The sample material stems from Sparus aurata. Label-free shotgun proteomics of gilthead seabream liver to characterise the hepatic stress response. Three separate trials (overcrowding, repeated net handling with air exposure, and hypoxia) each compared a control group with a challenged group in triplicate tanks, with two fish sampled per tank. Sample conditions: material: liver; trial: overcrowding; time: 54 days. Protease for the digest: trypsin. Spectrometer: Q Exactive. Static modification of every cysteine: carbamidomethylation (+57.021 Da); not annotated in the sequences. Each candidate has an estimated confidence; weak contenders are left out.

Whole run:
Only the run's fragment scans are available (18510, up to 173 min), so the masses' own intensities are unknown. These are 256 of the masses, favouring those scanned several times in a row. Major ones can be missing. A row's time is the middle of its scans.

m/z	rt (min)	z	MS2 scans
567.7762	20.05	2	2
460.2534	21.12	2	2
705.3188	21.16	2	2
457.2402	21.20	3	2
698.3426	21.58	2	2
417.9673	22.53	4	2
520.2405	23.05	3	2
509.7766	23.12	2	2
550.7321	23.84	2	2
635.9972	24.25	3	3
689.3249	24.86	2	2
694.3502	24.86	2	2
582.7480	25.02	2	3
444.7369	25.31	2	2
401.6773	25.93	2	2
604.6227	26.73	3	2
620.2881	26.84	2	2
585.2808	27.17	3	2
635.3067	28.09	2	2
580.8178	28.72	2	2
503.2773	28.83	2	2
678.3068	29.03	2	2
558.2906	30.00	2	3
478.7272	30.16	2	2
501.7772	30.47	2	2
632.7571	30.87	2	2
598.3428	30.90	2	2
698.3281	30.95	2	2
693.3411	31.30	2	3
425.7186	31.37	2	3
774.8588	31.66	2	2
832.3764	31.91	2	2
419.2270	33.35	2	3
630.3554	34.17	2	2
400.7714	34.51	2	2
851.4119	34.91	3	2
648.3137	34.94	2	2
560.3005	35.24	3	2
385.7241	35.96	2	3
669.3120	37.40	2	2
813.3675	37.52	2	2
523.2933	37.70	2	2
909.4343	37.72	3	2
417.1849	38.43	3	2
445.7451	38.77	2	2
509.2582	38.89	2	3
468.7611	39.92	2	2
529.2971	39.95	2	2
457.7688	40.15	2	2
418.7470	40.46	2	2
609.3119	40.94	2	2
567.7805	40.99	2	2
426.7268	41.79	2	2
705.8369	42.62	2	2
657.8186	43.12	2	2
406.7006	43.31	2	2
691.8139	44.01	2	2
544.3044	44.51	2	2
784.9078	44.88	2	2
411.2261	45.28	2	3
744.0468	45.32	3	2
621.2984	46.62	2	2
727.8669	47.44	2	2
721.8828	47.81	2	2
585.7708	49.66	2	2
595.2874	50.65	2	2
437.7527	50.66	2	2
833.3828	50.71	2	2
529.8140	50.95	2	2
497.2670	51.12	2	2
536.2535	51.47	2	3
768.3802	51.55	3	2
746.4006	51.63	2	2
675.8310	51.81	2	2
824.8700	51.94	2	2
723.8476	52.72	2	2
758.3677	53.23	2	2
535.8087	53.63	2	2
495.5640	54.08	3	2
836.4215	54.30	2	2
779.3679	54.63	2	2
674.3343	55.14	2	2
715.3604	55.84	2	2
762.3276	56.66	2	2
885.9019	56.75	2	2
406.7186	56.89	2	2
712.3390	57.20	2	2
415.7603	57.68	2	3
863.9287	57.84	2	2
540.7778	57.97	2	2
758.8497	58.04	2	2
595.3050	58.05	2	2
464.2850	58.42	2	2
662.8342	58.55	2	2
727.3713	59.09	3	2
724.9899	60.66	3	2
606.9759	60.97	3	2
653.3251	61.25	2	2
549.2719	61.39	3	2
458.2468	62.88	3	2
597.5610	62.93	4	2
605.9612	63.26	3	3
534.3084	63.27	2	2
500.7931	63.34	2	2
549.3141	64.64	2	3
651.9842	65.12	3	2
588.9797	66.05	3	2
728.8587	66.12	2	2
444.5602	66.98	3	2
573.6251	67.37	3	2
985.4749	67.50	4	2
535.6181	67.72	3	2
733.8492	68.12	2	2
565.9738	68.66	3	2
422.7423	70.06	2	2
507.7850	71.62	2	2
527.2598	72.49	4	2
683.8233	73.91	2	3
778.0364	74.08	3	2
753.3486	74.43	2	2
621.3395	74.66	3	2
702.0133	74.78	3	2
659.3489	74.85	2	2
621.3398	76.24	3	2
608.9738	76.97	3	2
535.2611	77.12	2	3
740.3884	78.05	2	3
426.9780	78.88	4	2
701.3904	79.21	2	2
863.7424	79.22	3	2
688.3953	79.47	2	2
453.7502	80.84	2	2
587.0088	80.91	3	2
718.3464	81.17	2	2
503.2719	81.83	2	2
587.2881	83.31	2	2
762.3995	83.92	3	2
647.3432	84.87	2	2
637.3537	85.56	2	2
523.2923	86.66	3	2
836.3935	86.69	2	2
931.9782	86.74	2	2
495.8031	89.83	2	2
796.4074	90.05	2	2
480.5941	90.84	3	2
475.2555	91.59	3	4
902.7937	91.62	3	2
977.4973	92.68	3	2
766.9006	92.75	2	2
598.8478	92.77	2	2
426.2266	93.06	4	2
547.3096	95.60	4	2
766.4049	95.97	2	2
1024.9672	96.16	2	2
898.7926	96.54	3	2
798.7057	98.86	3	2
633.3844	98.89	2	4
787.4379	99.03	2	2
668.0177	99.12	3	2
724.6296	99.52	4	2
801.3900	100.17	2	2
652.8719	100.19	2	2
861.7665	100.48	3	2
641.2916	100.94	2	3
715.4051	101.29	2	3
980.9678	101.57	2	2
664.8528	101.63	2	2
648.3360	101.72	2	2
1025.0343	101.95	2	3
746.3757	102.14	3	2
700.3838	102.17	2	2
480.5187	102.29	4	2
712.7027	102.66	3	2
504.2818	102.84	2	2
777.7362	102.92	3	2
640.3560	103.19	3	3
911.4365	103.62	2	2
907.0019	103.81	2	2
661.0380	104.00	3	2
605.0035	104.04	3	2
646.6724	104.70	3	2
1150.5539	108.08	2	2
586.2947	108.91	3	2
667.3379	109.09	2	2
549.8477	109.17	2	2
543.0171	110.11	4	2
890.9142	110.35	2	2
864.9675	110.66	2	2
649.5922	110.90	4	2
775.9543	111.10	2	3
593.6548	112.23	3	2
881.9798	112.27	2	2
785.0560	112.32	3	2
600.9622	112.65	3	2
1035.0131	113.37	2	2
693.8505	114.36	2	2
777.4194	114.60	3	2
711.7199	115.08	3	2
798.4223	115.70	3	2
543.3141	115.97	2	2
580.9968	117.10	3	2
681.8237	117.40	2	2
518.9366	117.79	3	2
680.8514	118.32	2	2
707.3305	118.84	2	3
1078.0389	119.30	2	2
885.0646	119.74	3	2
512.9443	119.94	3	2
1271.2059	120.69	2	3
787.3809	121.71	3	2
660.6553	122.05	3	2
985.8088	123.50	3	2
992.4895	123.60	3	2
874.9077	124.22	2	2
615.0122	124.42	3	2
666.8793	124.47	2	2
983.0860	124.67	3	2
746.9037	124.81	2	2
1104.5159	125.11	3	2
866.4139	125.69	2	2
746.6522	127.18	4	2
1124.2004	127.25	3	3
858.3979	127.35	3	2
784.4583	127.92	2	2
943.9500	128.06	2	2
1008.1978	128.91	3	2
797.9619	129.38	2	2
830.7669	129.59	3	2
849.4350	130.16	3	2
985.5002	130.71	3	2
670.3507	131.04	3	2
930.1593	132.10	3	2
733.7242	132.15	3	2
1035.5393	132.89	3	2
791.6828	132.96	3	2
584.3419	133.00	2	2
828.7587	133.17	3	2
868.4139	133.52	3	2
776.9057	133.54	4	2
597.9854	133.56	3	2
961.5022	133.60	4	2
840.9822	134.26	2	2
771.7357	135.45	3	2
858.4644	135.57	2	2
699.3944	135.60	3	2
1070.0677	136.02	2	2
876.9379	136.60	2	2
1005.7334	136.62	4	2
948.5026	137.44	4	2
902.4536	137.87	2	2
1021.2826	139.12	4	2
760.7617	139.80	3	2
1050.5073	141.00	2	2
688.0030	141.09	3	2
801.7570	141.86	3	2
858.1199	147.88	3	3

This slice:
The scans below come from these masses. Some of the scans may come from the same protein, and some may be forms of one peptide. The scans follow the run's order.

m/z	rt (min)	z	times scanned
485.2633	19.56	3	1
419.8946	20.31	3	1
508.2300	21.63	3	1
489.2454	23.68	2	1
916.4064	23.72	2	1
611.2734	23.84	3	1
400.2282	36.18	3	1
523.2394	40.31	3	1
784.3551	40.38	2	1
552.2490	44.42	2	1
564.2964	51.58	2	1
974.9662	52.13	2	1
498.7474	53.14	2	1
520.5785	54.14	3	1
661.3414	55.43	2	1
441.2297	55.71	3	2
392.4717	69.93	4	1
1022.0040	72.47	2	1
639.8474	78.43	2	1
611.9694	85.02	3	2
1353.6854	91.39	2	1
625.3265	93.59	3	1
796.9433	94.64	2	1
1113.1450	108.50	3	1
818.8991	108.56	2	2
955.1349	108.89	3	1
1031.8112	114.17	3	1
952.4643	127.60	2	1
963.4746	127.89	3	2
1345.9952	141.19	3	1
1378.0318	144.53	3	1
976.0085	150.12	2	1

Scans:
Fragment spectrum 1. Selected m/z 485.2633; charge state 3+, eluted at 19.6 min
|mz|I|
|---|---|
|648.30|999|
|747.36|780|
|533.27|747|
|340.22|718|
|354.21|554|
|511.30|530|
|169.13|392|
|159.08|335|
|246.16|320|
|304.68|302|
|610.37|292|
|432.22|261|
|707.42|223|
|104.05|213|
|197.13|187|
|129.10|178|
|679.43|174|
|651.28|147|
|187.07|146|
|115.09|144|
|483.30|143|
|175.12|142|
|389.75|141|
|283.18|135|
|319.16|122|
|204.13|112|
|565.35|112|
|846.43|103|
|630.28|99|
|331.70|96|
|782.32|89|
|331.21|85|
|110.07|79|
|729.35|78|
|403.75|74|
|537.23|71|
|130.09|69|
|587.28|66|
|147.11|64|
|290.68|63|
Possible sequences:
#1 RKPEPVVDTGEAR, 0.99
From: ADP-ribosylation factor GTPase-activating protein 3 (ARFGAP3, A0A671VU95)
Annotation: 159.08 -> int(TG), 169.13 -> int(PV-CO), 175.12 -> y1, 187.07 -> int(GE), 197.13 -> int(PV), 246.16 -> y2, 304.68 -> b5^2, 354.21 -> b6^2, 403.75 -> b7^2, 432.22 -> y4, 483.30 -> a4, 511.30 -> b4, 533.27 -> y5, 630.28 -> y6-H2O, 648.30 -> y6, 679.43 -> a6, 707.42 -> b6, 729.35 -> y7-H2O, 747.36 -> y7, 846.43 -> y8

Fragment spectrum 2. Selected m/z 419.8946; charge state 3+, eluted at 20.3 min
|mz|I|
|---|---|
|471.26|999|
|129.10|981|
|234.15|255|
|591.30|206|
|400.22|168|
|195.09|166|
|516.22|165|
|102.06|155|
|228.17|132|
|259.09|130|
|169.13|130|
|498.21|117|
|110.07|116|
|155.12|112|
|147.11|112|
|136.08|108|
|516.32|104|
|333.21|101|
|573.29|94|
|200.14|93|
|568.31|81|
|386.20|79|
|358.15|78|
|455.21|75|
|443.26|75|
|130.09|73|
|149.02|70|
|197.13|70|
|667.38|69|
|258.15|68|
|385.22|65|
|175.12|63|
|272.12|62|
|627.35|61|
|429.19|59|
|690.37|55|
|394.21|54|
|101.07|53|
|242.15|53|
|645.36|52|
Possible sequences:
#1 KAEAAPVEEVKS, 0.99
From: OCIA domain containing 2 (OCIAD2, A0A671YB54)
Annotation: 102.06 -> imm. E, 200.14 -> b2, 234.15 -> y2, 272.12 -> int(AEA), 333.21 -> y3, 394.21 -> y7^2, 400.22 -> b4, 443.26 -> a5, 455.21 -> int(PVEE), 471.26 -> b5, 568.31 -> b6, 573.29 -> y5-H2O, 591.30 -> y5, 667.38 -> b7, 690.37 -> y6

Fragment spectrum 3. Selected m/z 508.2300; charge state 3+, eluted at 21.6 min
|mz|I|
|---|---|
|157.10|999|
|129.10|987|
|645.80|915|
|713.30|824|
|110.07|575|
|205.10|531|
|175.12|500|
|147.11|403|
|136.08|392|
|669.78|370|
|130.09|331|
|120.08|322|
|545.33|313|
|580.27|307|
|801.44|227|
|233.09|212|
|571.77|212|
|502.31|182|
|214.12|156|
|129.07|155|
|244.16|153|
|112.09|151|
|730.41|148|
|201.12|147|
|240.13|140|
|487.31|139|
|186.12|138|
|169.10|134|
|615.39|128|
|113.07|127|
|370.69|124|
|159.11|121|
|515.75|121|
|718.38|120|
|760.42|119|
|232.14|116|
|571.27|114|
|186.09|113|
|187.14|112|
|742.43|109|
Possible sequences:
#1 TMMEQNGEDVRGR, 0.99
From: Apolipoprotein Eb (apoeb, A0A2R2UKZ3)
Annotation: 112.09 -> imm. R-NH3, 175.12 -> y1, 205.10 -> a2, 232.14 -> y2, 233.09 -> b2, 244.16 -> y4^2, 487.31 -> y4, 515.75 -> y9^2, 571.27 -> y10-H2O^2, 580.27 -> y10^2, 645.80 -> y11^2

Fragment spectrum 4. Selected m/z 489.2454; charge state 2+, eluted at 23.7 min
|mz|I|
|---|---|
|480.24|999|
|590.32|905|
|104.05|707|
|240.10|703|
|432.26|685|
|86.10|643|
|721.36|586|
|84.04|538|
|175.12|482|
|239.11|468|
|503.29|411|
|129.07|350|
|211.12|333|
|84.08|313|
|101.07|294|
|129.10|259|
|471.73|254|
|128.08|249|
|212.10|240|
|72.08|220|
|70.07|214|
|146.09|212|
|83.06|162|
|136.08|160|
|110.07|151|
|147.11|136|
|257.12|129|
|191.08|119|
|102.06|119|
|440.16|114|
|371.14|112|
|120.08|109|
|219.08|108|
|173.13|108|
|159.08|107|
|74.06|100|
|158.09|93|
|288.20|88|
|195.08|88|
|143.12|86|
Possible sequences:
#1 QQMSAGSLR, 0.99
From: Probable imidazolonepropionase (AMDHD1, A0A671WWB4)
Annotation: 84.04 -> imm. Q-NH3, 86.10 -> imm. L/I, 101.07 -> a1, 104.05 -> imm. M, 129.07 -> int(AG), 158.09 -> y1-NH3, 159.08 -> int(SA), 175.12 -> y1, 191.08 -> int(MS-CO), 219.08 -> int(MS), 239.11 -> b2-H2O, 240.10 -> b2-NH3, 257.12 -> b2, 288.20 -> y2, 371.14 -> b3-NH3, 432.26 -> y4, 480.24 -> prec-H2O^2, 503.29 -> y5, 590.32 -> y6, 721.36 -> y7

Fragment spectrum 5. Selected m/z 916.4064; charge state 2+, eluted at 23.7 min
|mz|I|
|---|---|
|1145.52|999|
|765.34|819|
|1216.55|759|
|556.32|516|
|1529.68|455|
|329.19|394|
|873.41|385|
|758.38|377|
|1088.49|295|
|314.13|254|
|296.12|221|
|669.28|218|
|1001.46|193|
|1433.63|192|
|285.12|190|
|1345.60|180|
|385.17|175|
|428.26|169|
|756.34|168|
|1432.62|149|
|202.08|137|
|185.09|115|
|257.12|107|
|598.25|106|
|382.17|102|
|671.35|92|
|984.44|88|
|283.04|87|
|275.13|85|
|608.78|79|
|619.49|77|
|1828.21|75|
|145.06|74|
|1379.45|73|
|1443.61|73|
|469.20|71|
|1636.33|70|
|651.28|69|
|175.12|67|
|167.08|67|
Possible sequences:
#1 SGGTPSEAGSQDSDGAVGPR, 0.99
From: Dynein cytoplasmic 1 intermediate chain 2 (DYNC1I2, A0A671YPM8)
Annotation: 145.06 -> b2, 167.08 -> int(PS-H2O), 175.12 -> y1, 185.09 -> int(PS), 202.08 -> b3, 285.12 -> b4-H2O, 296.12 -> int(PSE-H2O), 314.13 -> int(PSE), 329.19 -> y3, 382.17 -> b5-H2O, 385.17 -> int(PSEA), 428.26 -> y4, 469.20 -> b6-H2O, 556.32 -> y6, 598.25 -> b7-H2O, 608.78 -> y13^2, 669.28 -> b8-H2O, 671.35 -> y7, 756.34 -> y16-H2O^2, 758.38 -> y8, 765.34 -> y16^2, 873.41 -> y9, 984.44 -> y10-NH3, 1001.46 -> y10, 1088.49 -> y11, 1145.52 -> y12, 1216.55 -> y13, 1345.60 -> y14, 1432.62 -> y15, 1433.63 -> y15+i, 1529.68 -> y16

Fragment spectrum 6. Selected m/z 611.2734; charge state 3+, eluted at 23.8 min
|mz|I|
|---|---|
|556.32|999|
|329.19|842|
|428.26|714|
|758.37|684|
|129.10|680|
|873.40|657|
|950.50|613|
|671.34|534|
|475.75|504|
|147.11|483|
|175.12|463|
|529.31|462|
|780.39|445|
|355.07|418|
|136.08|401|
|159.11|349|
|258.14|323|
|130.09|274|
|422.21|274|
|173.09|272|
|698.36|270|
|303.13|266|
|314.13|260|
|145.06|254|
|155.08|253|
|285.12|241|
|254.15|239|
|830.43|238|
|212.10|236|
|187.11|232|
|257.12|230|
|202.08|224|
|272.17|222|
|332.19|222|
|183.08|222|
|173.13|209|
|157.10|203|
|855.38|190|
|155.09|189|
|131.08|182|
The same neutral mass as scan 5, in a different charge state and at about the same time. Recurring here: scan 5's b3, y1, y3, y4, y6, y7, y8 and y9.
Possible sequences:
#1 SGGTPSEAGSQDSDGAVGPR, 0.99
From: Dynein cytoplasmic 1 intermediate chain 2 (DYNC1I2, A0A671YPM8)
Annotation: 129.10 -> int(VG-CO), 145.06 -> b2, 155.08 -> int(GP), 157.10 -> int(VG), 175.12 -> y1, 202.08 -> b3, 254.15 -> int(VGP), 272.17 -> y2, 285.12 -> b4-H2O, 303.13 -> b4, 314.13 -> int(PSE), 329.19 -> y3, 428.26 -> y4, 556.32 -> y6, 671.34 -> y7, 758.37 -> y8, 873.40 -> y9

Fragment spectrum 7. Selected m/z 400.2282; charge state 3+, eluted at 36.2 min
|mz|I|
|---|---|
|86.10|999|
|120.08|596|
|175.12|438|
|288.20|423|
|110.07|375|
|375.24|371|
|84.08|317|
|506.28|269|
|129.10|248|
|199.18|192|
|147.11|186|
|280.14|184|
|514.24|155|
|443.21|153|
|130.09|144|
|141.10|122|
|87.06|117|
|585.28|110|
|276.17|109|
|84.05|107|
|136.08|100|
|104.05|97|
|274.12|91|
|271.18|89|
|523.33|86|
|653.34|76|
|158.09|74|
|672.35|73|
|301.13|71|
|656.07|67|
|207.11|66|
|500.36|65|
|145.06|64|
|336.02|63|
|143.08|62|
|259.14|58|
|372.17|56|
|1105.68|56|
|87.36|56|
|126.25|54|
Possible sequences:
#1 AAHYAANVIIR, 0.99
From: adenosine kinase (ADK, A0A671YU26)
Annotation: 86.10 -> imm. L/I, 87.06 -> imm. N, 110.07 -> imm. H, 136.08 -> imm. Y, 143.08 -> b2, 158.09 -> y1-NH3, 175.12 -> y1, 271.18 -> y2-NH3, 280.14 -> b3, 288.20 -> y2, 301.13 -> int(HY), 372.17 -> int(AHY), 443.21 -> b4, 500.36 -> y4, 514.24 -> b5, 585.28 -> b6

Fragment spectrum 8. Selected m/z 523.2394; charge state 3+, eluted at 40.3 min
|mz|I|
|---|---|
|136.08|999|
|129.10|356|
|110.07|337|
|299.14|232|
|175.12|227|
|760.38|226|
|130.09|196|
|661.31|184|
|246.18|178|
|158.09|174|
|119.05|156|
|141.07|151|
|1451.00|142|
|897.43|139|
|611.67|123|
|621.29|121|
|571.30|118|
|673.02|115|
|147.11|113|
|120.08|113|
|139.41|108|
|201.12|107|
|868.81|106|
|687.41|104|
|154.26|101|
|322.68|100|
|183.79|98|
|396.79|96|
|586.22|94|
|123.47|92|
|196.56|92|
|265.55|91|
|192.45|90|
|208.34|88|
Possible sequences:
#1 YYGGTEHVDELER, 0.90
From: Serine hydroxymethyltransferase (SHMT1, A0A671WIA5)
Annotation: 110.07 -> imm. H, 136.08 -> imm. Y, 158.09 -> y1-NH3, 175.12 -> y1, 299.14 -> a2, 621.29 -> y11^2, 661.31 -> y5, 760.38 -> y6, 897.43 -> y7

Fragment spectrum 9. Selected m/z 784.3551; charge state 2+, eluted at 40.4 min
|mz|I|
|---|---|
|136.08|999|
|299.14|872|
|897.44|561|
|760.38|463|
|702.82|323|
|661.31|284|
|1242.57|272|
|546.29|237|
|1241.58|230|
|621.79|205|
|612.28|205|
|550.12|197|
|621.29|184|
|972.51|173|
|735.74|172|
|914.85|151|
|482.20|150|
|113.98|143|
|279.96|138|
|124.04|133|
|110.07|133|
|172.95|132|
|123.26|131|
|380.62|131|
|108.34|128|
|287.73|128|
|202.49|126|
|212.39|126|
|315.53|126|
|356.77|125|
The same neutral mass as scan 8, in a different charge state and at about the same time. Shared peaks include scan 8's y5, y6, y7 and y11^2.
Possible sequences:
#1 YYGGTEHVDELER, 0.99
From: Serine hydroxymethyltransferase (SHMT1, A0A671WIA5)
Annotation: 110.07 -> imm. H, 136.08 -> imm. Y, 299.14 -> a2, 546.29 -> y4, 612.28 -> y11-H2O^2, 621.29 -> y11^2, 621.79 -> y11^2+i, 661.31 -> y5, 702.82 -> y12^2, 760.38 -> y6, 897.44 -> y7, 1241.58 -> y11, 1242.57 -> y11+i

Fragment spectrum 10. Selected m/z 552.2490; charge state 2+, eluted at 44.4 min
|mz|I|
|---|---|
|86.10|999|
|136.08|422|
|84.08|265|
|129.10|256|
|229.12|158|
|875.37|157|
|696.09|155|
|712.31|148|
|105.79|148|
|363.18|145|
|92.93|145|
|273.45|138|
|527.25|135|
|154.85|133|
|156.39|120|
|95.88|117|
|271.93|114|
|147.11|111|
Possible sequences:
#1 LDYGEYTDK, 0.99
From: Single-stranded DNA-binding protein (SSBP1, A0A671XC38)
Annotation: 84.08 -> imm. K-NH3, 86.10 -> imm. L/I, 129.10 -> y1-H2O, 136.08 -> imm. Y, 147.11 -> y1, 229.12 -> b2, 363.18 -> y3, 712.31 -> y6, 875.37 -> y7

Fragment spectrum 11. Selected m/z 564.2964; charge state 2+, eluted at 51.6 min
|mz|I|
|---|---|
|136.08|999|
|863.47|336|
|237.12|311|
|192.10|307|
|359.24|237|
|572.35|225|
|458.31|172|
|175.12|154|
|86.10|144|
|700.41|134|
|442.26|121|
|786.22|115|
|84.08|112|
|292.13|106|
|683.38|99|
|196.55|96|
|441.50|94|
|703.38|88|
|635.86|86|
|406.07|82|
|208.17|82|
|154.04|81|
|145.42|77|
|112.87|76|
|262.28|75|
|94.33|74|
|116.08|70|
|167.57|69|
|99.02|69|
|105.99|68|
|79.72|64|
Possible sequences:
#1 YTYQNVALR, 0.99
From: F-lectin (A0A190KRF1)
Annotation: 86.10 -> imm. L/I, 136.08 -> imm. Y, 175.12 -> y1, 237.12 -> a2, 292.13 -> int(YQ), 359.24 -> y3, 458.31 -> y4, 572.35 -> y5, 683.38 -> y6-NH3, 700.41 -> y6, 863.47 -> y7

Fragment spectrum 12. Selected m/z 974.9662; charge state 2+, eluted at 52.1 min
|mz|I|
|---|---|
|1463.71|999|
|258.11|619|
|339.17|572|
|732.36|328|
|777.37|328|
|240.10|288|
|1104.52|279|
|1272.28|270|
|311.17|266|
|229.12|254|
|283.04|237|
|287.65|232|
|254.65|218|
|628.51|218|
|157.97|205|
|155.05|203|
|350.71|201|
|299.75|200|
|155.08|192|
Possible sequences:
#1 EQVEPYVQQASETANQK, 0.90
From: Apolipoprotein Eb (apoeb, A0A2R2UKZ3)
Annotation: 229.12 -> int(VE), 240.10 -> b2-H2O, 258.11 -> b2, 339.17 -> b3-H2O, 732.36 -> y13^2, 777.37 -> y7, 1104.52 -> y10, 1463.71 -> y13

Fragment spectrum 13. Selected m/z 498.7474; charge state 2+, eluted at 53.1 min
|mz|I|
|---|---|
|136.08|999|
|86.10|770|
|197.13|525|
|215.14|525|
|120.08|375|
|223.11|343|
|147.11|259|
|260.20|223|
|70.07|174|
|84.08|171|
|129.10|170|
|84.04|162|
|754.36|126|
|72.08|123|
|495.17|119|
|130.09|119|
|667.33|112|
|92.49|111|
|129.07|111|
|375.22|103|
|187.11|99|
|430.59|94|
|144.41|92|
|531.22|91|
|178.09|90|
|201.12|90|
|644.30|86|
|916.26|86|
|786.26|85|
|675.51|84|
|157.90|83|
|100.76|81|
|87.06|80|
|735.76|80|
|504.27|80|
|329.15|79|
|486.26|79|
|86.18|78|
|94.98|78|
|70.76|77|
Possible sequences:
#1 EISYEDLK, 0.99
From: Thiosulfate sulfurtransferase like domain containing 1 (tstd1, A0A671WG43)
Annotation: 84.04 -> imm. E-H2O, 84.08 -> imm. K-NH3, 86.10 -> imm. L/I, 129.10 -> y1-H2O, 130.09 -> y1-NH3, 136.08 -> imm. Y, 147.11 -> y1, 201.12 -> int(IS), 215.14 -> a2, 260.20 -> y2, 375.22 -> y3, 486.26 -> y4-H2O, 495.17 -> int(SYED), 504.27 -> y4, 667.33 -> y5, 754.36 -> y6

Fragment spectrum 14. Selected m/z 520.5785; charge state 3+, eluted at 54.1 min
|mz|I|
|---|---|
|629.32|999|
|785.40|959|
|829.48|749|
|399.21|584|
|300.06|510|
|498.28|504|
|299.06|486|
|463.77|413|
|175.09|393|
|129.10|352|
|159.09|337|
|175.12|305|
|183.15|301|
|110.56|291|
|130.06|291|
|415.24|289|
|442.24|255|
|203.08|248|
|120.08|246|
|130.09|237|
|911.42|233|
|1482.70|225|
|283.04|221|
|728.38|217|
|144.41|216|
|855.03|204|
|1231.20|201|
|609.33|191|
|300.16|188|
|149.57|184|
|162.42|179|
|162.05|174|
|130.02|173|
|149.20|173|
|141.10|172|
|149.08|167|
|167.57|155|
Possible sequences:
#1 MAQSNGWGVMVSHR, 0.99
From: phosphopyruvate hydratase (ENO1, A0A671TRG5)
Annotation: 159.09 -> imm. W, 175.09 -> a2, 175.12 -> y1, 203.08 -> b2, 399.21 -> y3, 498.28 -> y4, 629.32 -> y5, 728.38 -> y6, 785.40 -> y7

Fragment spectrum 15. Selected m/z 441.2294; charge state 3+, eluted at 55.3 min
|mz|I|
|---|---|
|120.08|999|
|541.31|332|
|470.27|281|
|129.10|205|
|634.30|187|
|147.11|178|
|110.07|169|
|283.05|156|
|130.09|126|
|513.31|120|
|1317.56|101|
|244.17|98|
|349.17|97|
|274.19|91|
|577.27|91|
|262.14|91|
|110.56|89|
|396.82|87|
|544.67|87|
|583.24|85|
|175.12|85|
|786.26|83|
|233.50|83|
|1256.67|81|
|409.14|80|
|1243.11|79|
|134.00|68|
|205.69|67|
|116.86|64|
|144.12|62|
Possible sequences:
#1 RALEAFGLDSDK, 0.99
From: Serine hydroxymethyltransferase (SHMT1, A0A671WIA5)
Annotation: 120.08 -> imm. F, 129.10 -> y1-H2O, 130.09 -> y1-NH3, 147.11 -> y1, 262.14 -> y2, 349.17 -> y3, 470.27 -> b4, 513.31 -> a5, 541.31 -> b5, 634.30 -> y6

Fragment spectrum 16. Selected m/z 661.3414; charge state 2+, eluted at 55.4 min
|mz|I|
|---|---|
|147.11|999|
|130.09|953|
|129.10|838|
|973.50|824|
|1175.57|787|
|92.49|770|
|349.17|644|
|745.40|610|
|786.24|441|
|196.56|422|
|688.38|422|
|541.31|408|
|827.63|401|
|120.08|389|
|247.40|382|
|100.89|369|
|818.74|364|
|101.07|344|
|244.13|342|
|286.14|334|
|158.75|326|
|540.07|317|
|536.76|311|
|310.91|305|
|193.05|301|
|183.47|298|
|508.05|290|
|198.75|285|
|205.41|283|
Same neutral mass as scan 15, at another charge and at about the same time. Recurring here: scan 15's b5, y1 and y3.
Possible sequences:
#1 RALEAFGLDSDK, 0.90
From: Serine hydroxymethyltransferase (SHMT1, A0A671WIA5)
Annotation: 120.08 -> imm. F, 129.10 -> y1-H2O, 130.09 -> y1-NH3, 147.11 -> y1, 244.13 -> y2-H2O, 286.14 -> int(GLD), 349.17 -> y3, 541.31 -> b5, 688.38 -> b6, 745.40 -> b7, 973.50 -> b9, 1175.57 -> b11

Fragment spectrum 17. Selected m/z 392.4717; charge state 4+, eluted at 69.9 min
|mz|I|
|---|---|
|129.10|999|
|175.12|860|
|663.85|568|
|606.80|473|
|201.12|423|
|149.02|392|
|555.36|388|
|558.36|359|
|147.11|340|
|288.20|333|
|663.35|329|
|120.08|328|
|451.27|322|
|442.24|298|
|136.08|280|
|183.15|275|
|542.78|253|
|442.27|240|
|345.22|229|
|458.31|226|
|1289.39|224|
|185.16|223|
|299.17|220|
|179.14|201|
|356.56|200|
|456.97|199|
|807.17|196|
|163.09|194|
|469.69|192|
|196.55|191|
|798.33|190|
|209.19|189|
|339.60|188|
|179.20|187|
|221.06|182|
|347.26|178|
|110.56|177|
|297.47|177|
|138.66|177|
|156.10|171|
Possible sequences:
#1 IKLEAERFEYLR, 0.99
From: Serine--tRNA ligase, cytoplasmic (SARS1, A0A671UBC4)
Annotation: 120.08 -> imm. F, 136.08 -> imm. Y, 175.12 -> y1, 288.20 -> y2, 442.24 -> y6^2, 451.27 -> y3, 555.36 -> b5, 606.80 -> y9^2, 663.35 -> y10^2

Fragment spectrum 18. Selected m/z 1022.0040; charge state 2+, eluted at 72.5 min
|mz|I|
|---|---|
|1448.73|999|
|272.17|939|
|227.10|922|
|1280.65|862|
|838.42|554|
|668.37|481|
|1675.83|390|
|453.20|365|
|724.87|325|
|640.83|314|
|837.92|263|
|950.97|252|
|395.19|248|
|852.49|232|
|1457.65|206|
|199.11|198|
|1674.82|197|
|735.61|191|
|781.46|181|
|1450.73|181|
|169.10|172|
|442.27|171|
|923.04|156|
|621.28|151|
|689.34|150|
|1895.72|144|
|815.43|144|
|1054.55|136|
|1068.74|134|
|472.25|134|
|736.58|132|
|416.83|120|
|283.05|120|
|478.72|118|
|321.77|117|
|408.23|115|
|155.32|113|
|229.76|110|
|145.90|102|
Possible sequences:
#1 AAPEPEPAPESDALPVAEPR, 0.99
From: Reticulon (rtn4a, A0A671YGD4)
Annotation: 169.10 -> int(AP), 199.11 -> int(PE-CO), 227.10 -> int(PE), 272.17 -> y2, 395.19 -> int(APEP), 453.20 -> int(PEPE), 472.25 -> y4, 621.28 -> int(PEPEPA), 640.83 -> y12^2, 668.37 -> y6, 724.87 -> y14^2, 781.46 -> y7, 837.92 -> y16^2, 852.49 -> y8, 950.97 -> y18^2, 1054.55 -> y10, 1280.65 -> y12, 1448.73 -> y14, 1674.82 -> y16, 1675.83 -> y16+i

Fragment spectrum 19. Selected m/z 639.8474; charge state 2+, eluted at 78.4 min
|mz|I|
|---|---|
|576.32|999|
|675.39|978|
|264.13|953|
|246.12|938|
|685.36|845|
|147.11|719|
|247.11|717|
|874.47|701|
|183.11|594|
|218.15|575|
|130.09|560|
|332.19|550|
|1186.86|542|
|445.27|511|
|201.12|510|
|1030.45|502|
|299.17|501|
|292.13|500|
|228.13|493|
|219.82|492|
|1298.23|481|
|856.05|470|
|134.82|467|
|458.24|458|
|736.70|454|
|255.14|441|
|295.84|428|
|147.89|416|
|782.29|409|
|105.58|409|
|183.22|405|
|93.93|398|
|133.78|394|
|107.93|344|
Possible sequences:
#1 QYIAQVMLNAK, 0.99
From: Serine hydroxymethyltransferase (SHMT2, A0A671VP96)
Annotation: 130.09 -> y1-NH3, 147.11 -> y1, 201.12 -> y2-NH3, 218.15 -> y2, 228.13 -> int(QV), 264.13 -> a2, 292.13 -> b2, 299.17 -> int(AQV), 332.19 -> y3, 445.27 -> y4, 458.24 -> b4-H2O, 576.32 -> y5, 675.39 -> y6, 685.36 -> b6-H2O, 874.47 -> y8

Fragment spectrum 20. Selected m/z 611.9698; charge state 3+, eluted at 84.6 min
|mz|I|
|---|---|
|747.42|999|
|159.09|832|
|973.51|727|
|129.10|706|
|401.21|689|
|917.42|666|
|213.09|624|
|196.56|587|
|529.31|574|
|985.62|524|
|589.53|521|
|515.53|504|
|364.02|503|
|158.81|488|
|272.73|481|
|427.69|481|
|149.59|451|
Possible sequences:
#1 HPDLWPDPEAFKPER, 0.90
From: Cytochrome P450 3A (LOC115579252, A0A671TVE8)
Annotation: 159.09 -> imm. W, 401.21 -> y3, 529.31 -> y4, 747.42 -> y6, 973.51 -> y8

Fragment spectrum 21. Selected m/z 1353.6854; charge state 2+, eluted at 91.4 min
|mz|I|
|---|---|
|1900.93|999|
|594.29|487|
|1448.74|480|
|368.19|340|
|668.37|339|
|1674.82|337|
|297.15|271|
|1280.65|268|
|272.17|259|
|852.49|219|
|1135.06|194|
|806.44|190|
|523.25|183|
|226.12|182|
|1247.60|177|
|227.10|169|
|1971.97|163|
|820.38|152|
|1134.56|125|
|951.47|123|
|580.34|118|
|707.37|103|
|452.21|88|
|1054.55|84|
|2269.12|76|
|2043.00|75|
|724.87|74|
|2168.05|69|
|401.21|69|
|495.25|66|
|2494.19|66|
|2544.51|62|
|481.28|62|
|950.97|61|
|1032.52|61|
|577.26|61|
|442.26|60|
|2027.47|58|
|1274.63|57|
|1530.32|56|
Against scan 18, this peptide measures about 663.36 Da heavier. Shared peaks include that scan's y6, y8, y10, y12, y14, y14^2, y16 and y18^2.
Possible sequences:
#1 IVPEPQAAPEPEPAPESDALPVAEPR, 0.99
From: Reticulon (rtn4a, A0A671YGD4)
Annotation: 226.12 -> int(PQ), 227.10 -> int(PE), 272.17 -> y2, 297.15 -> int(PQA), 368.19 -> int(PQAA), 401.21 -> y3, 452.21 -> int(PEPQ), 523.25 -> int(PEPQA), 594.29 -> int(PEPQAA), 668.37 -> y6, 724.87 -> y14^2, 806.44 -> b8, 852.49 -> y8, 950.97 -> y18^2, 951.47 -> y18^2+i, 1032.52 -> b10, 1054.55 -> y10, 1134.56 -> y22^2, 1135.06 -> y22^2+i, 1247.60 -> y24^2, 1280.65 -> y12, 1448.74 -> y14, 1674.82 -> y16, 1900.93 -> y18, 1971.97 -> y19, 2043.00 -> y20, 2494.19 -> y24

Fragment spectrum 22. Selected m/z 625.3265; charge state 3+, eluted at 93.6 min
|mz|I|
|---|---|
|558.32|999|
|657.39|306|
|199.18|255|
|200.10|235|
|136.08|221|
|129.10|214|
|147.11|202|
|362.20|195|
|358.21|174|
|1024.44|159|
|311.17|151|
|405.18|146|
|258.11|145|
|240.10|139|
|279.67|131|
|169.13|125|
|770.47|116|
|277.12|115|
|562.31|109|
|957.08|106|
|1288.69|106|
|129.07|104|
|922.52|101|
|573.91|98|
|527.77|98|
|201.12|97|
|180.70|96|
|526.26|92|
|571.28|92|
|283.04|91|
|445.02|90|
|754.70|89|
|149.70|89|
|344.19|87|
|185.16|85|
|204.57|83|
Possible sequences:
#1 AQNSGLFEQEIVPVNTK, 0.90
From: Acetyl-CoA acyltransferase 1 (ACAA1, A0A671VMM4)
Annotation: 129.10 -> y1-H2O, 147.11 -> y1, 200.10 -> b2, 240.10 -> int(EQ-H2O), 258.11 -> int(EQ), 277.12 -> int(FE), 279.67 -> y5^2, 311.17 -> int(PVN), 344.19 -> y3-H2O, 362.20 -> y3, 405.18 -> int(FEQ), 558.32 -> y5, 571.28 -> b6, 657.39 -> y6, 770.47 -> y7

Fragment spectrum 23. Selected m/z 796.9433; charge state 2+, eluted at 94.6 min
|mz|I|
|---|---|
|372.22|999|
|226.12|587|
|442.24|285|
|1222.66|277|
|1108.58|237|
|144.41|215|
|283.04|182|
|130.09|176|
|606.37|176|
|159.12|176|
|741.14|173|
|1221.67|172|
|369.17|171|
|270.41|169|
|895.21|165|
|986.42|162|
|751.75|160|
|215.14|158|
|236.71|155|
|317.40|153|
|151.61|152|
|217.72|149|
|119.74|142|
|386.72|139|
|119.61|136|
Possible sequences:
#1 DRFVFLTQTLPQK, 0.60
From: Carboxylesterase type B domain-containing protein (A0A671U713), if the peptide is right
Annotation: 130.09 -> y1-NH3, 372.22 -> y3, 1108.58 -> b9, 1221.67 -> b10

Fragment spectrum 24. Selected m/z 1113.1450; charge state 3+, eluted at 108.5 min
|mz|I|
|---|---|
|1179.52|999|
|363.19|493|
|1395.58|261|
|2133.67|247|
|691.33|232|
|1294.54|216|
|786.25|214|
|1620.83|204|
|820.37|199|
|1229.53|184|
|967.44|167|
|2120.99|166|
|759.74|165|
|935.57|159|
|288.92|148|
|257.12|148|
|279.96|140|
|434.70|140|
Possible sequences:
#1 AAAGQSVNVAVNDEADDWETDPDFENDVSEK, 0.60
From: Cortactin (CTTN, A0A671XRS5), if the peptide is right
Annotation: 257.12 -> int(AGQ), 363.19 -> y3, 691.33 -> y6, 820.37 -> y7, 967.44 -> y8, 1179.52 -> y10, 1294.54 -> y11, 1395.58 -> y12

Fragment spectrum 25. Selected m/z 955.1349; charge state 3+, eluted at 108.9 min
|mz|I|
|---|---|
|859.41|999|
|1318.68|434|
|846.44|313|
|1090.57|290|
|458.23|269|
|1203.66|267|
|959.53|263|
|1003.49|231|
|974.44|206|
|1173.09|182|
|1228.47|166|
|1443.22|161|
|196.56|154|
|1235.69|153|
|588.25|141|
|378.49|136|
Possible sequences:
#1 SRVDFLQLMIDSQNNKDPSGVEQDK, 0.90
From: Cytochrome P450 3A (LOC115579252, A0A671TVE8)
Annotation: 458.23 -> b4, 846.44 -> b7, 859.41 -> y8, 959.53 -> b8, 974.44 -> y9, 1090.57 -> b9, 1173.09 -> b21^2, 1203.66 -> b10, 1318.68 -> b11

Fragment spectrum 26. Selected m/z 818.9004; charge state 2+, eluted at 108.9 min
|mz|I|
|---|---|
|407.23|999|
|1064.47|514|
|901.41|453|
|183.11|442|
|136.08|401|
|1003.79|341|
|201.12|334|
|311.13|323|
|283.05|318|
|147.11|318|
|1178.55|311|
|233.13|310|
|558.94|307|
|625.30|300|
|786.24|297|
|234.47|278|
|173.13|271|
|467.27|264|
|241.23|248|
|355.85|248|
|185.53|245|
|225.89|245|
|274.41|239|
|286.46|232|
Possible sequences:
#1 ISATSIYFESMPYK, 0.90
From: Serine hydroxymethyltransferase (SHMT2, A0A671VP96)
Annotation: 136.08 -> imm. Y, 147.11 -> y1, 173.13 -> a2, 183.11 -> b2-H2O, 201.12 -> b2, 407.23 -> y3, 625.30 -> y5, 901.41 -> y7, 1064.47 -> y8

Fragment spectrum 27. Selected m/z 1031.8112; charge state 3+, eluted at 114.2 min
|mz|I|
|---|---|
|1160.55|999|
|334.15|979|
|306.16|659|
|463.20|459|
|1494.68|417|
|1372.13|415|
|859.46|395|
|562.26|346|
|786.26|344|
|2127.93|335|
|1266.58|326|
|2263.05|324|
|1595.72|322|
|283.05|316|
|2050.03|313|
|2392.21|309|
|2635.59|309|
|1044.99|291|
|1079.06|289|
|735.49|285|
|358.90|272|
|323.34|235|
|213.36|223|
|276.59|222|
Possible sequences:
#1 FWEVISDEHGLNATGNYEGDSNLQLER, 0.90
From: Tubulin beta chain (LOC115582611, A0A671XQT2)
Annotation: 306.16 -> a2, 334.15 -> b2, 463.20 -> b3, 562.26 -> b4, 859.46 -> y7, 1160.55 -> y10, 1266.58 -> y23^2, 1372.13 -> y25-NH3^2, 1494.68 -> y13, 1595.72 -> y14

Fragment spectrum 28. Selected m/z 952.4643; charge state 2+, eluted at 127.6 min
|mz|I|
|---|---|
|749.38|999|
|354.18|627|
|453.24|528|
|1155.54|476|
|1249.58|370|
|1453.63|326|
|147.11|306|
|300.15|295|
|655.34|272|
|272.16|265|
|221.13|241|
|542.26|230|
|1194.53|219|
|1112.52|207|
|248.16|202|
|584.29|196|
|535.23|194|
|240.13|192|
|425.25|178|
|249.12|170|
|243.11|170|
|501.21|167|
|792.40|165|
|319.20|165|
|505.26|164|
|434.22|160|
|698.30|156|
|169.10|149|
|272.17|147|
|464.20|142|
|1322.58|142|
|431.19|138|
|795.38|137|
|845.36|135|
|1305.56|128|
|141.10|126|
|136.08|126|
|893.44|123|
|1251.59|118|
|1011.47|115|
Possible sequences:
#1 [+42.0106]-SGIQNLHTFDPFADATK, 0.99
From: Eukaryotic translation initiation factor 1 (EIF1, A0A671XJM8)
Annotation: 147.11 -> y1, 221.13 -> int(TF-CO), 243.11 -> int(QN), 248.16 -> y2, 249.12 -> int(TF), 272.16 -> a3, 300.15 -> b3, 319.20 -> y3, 431.19 -> int(DPFA), 434.22 -> y4, 501.21 -> int(HTFD), 505.26 -> y5, 542.26 -> b5, 655.34 -> b6, 749.38 -> y7, 792.40 -> b7, 893.44 -> b8, 1011.47 -> y9, 1112.52 -> y10, 1155.54 -> b10, 1249.58 -> y11

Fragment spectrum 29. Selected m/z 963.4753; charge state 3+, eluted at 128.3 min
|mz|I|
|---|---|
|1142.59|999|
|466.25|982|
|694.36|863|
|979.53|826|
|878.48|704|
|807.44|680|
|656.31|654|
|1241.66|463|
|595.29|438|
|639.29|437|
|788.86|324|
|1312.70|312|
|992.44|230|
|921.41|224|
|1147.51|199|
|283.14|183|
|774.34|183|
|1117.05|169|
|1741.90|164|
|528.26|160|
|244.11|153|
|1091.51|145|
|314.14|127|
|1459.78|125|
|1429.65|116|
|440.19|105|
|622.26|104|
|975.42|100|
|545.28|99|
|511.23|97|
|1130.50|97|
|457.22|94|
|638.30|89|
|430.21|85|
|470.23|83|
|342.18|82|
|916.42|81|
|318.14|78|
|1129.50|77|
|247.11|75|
Possible sequences:
#1 WGVNAQPYSGSPANFAVYTAIVEPHGR, 0.99
From: Serine hydroxymethyltransferase (SHMT1, A0A671WIA5)
Annotation: 244.11 -> b2, 283.14 -> int(PAN), 314.14 -> int(NAQ), 342.18 -> int(GVNA), 430.21 -> int(PANF), 440.19 -> b4-NH3, 457.22 -> b4, 466.25 -> y4, 511.23 -> b5-NH3, 528.26 -> b5, 595.29 -> y5, 638.30 -> b6-H2O, 639.29 -> b6-NH3, 656.31 -> b6, 694.36 -> y6, 807.44 -> y7, 878.48 -> y8, 916.42 -> b8, 979.53 -> y9, 1117.05 -> y21^2, 1129.50 -> b11-H2O, 1130.50 -> b11-NH3, 1142.59 -> y10, 1147.51 -> b11, 1241.66 -> y11, 1312.70 -> y12, 1429.65 -> b14, 1459.78 -> y13, 1741.90 -> y16

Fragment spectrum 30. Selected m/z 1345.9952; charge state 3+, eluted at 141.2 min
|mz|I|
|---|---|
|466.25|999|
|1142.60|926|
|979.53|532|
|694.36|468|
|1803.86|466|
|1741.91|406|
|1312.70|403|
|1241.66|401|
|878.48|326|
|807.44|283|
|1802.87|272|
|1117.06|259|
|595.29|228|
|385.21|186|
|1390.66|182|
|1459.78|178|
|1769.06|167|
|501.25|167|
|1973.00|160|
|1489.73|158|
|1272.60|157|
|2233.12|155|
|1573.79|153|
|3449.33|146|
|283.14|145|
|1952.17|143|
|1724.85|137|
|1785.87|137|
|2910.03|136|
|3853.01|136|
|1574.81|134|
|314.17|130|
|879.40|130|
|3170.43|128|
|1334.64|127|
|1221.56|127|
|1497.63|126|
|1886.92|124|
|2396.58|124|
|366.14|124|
Possible sequences:
#1 ALEAFGLDSDKWGVNAQPYSGSPANFAVYTAIVEPHGR selected as M+1, 0.90
From: Serine hydroxymethyltransferase (SHMT1, A0A671WIA5)
Annotation: 283.14 -> int(PAN), 314.17 -> b3, 385.21 -> b4, 466.25 -> y4, 501.25 -> int(PANFA), 595.29 -> y5, 694.36 -> y6, 807.44 -> y7, 878.48 -> y8, 979.53 -> y9, 1117.06 -> y21^2, 1142.60 -> y10, 1241.66 -> y11, 1312.70 -> y12, 1390.66 -> b13, 1459.78 -> y13, 1489.73 -> b14, 1741.91 -> y16, 1802.87 -> b17, 1803.86 -> b17+i, 1973.00 -> y19, 2233.12 -> y21

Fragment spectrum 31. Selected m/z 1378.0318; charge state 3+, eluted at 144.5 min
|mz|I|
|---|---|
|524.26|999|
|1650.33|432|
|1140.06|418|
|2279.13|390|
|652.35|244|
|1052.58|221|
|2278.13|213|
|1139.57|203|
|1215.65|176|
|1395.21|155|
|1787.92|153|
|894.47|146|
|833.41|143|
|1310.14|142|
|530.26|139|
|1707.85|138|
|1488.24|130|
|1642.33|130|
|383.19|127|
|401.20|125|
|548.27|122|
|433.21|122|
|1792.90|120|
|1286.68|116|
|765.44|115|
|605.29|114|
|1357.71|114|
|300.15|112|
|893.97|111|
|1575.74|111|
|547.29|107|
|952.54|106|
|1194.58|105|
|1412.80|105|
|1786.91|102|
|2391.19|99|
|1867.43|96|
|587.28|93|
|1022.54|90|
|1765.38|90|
Possible sequences:
#1 ALDTFGLDPNLWGINVQPYSGSPANFAAYTSVLKPHDR, 0.90
From: Serine hydroxymethyltransferase (SHMT2, A0A671VP96)
Annotation: 300.15 -> b3, 383.19 -> b4-H2O, 401.20 -> b4, 433.21 -> int(FGLD), 524.26 -> y4, 530.26 -> b5-H2O, 548.27 -> b5, 587.28 -> b6-H2O, 605.29 -> b6, 652.35 -> y5, 765.44 -> y6, 833.41 -> b8, 893.97 -> y16^2, 894.47 -> y16^2+i, 1052.58 -> y9, 1139.57 -> y21^2, 1140.06 -> y21^2+i, 1194.58 -> y22-H2O^2, 1215.65 -> y10, 1286.68 -> y11, 1310.14 -> y24^2, 1357.71 -> y12, 1395.21 -> y26^2, 1488.24 -> y27^2, 1650.33 -> y30^2, 1707.85 -> y31^2, 1786.91 -> y16, 1787.92 -> y16+i, 1792.90 -> y33^2, 2278.13 -> y21, 2279.13 -> y21+i

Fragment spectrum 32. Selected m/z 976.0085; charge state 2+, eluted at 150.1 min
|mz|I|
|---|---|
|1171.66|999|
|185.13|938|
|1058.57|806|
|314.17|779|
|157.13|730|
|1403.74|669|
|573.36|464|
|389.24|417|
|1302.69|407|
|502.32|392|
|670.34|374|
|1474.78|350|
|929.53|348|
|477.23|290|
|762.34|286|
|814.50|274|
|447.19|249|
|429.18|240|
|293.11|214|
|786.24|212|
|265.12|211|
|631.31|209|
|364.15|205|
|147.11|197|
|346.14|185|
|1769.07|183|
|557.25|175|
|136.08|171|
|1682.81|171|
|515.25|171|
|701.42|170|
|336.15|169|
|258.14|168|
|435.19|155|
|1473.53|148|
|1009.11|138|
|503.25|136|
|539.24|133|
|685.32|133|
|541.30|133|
Possible sequences:
#1 AIEYATMIEDLQALLEK, 0.99
From: Carboxypeptidase A1 (CPA1, A0A671V097)
Annotation: 136.08 -> imm. Y, 147.11 -> y1, 157.13 -> a2, 185.13 -> b2, 258.14 -> y2-H2O, 265.12 -> int(EY-CO), 293.11 -> int(EY), 314.17 -> b3, 336.15 -> int(YAT), 346.14 -> int(EYA-H2O), 364.15 -> int(EYA), 389.24 -> y3, 477.23 -> b4, 502.32 -> y4, 573.36 -> y5, 631.31 -> b6-H2O, 701.42 -> y6, 762.34 -> b7-H2O, 814.50 -> y7, 929.53 -> y8, 1058.57 -> y9, 1171.66 -> y10, 1302.69 -> y11, 1403.74 -> y12, 1474.78 -> y13

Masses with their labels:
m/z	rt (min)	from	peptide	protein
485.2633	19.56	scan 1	RKPEPVVDTGEAR	ARFGAP3
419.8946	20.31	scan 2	KAEAAPVEEVKS	OCIAD2
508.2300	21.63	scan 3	TMMEQNGEDVRGR	apoeb
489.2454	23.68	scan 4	QQMSAGSLR	AMDHD1
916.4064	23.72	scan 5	SGGTPSEAGSQDSDGAVGPR	DYNC1I2
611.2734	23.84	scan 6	SGGTPSEAGSQDSDGAVGPR	DYNC1I2
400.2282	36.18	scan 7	AAHYAANVIIR	ADK
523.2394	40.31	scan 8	YYGGTEHVDELER	SHMT1
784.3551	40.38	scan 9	YYGGTEHVDELER	SHMT1
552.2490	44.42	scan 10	LDYGEYTDK	SSBP1
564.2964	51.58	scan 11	YTYQNVALR	F-lectin (A0A190KRF1)
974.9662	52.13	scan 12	EQVEPYVQQASETANQK	apoeb
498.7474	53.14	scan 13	EISYEDLK	tstd1
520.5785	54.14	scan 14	MAQSNGWGVMVSHR	ENO1
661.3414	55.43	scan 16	RALEAFGLDSDK	SHMT1
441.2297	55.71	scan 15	RALEAFGLDSDK	SHMT1
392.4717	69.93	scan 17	IKLEAERFEYLR	SARS1
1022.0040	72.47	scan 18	AAPEPEPAPESDALPVAEPR	rtn4a
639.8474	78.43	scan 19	QYIAQVMLNAK	SHMT2
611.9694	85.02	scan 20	HPDLWPDPEAFKPER	Cytochrome P450 3A (A0A671TVE8)
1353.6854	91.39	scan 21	IVPEPQAAPEPEPAPESDALPVAEPR	rtn4a
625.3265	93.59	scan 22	AQNSGLFEQEIVPVNTK	ACAA1
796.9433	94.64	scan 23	DRFVFLTQTLPQK (uncertain)	Carboxylesterase type B domain-containing protein (A0A671U713), if the peptide is right
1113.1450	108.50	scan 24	AAAGQSVNVAVNDEADDWETDPDFENDVSEK (uncertain)	CTTN, if the peptide is right
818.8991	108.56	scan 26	ISATSIYFESMPYK	SHMT2
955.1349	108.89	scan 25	SRVDFLQLMIDSQNNKDPSGVEQDK	Cytochrome P450 3A (A0A671TVE8)
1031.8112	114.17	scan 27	FWEVISDEHGLNATGNYEGDSNLQLER	Tubulin beta chain (A0A671XQT2)
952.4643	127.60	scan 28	[+42.0106]-SGIQNLHTFDPFADATK	EIF1
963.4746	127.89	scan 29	WGVNAQPYSGSPANFAVYTAIVEPHGR	SHMT1
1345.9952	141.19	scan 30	ALEAFGLDSDKWGVNAQPYSGSPANFAVYTAIVEPHGR selected as M+1	SHMT1
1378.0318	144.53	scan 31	ALDTFGLDPNLWGINVQPYSGSPANFAAYTSVLKPHDR	SHMT2
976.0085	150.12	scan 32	AIEYATMIEDLQALLEK	CPA1

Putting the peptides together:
- Scans 3 and 12: 2 peptides of Apolipoprotein Eb (apoeb, A0A2R2UKZ3). These scans cover residues 129-141 and 184-200 of its 276 residues.
- Scans 8, 9, 15, 16, 29 and 30: 4 peptides of Serine hydroxymethyltransferase (SHMT1, A0A671WIA5). These scans cover residues 84-96 and 101-139 of its 485 residues.
- Scans 18 and 21: 2 peptides of Reticulon (rtn4a, A0A671YGD4). These scans cover residues 140-165 of its 1020 residues.
- Scans 19, 26 and 31: 3 peptides of Serine hydroxymethyltransferase (SHMT2, A0A671VP96). These scans cover residues 170-207, 230-243 and 395-405 of its 550 residues.
- Scans 20 and 25: 2 peptides of Cytochrome P450 3A (LOC115579252, A0A671TVE8). These scans cover residues 267-291 and 407-421 of its 512 residues.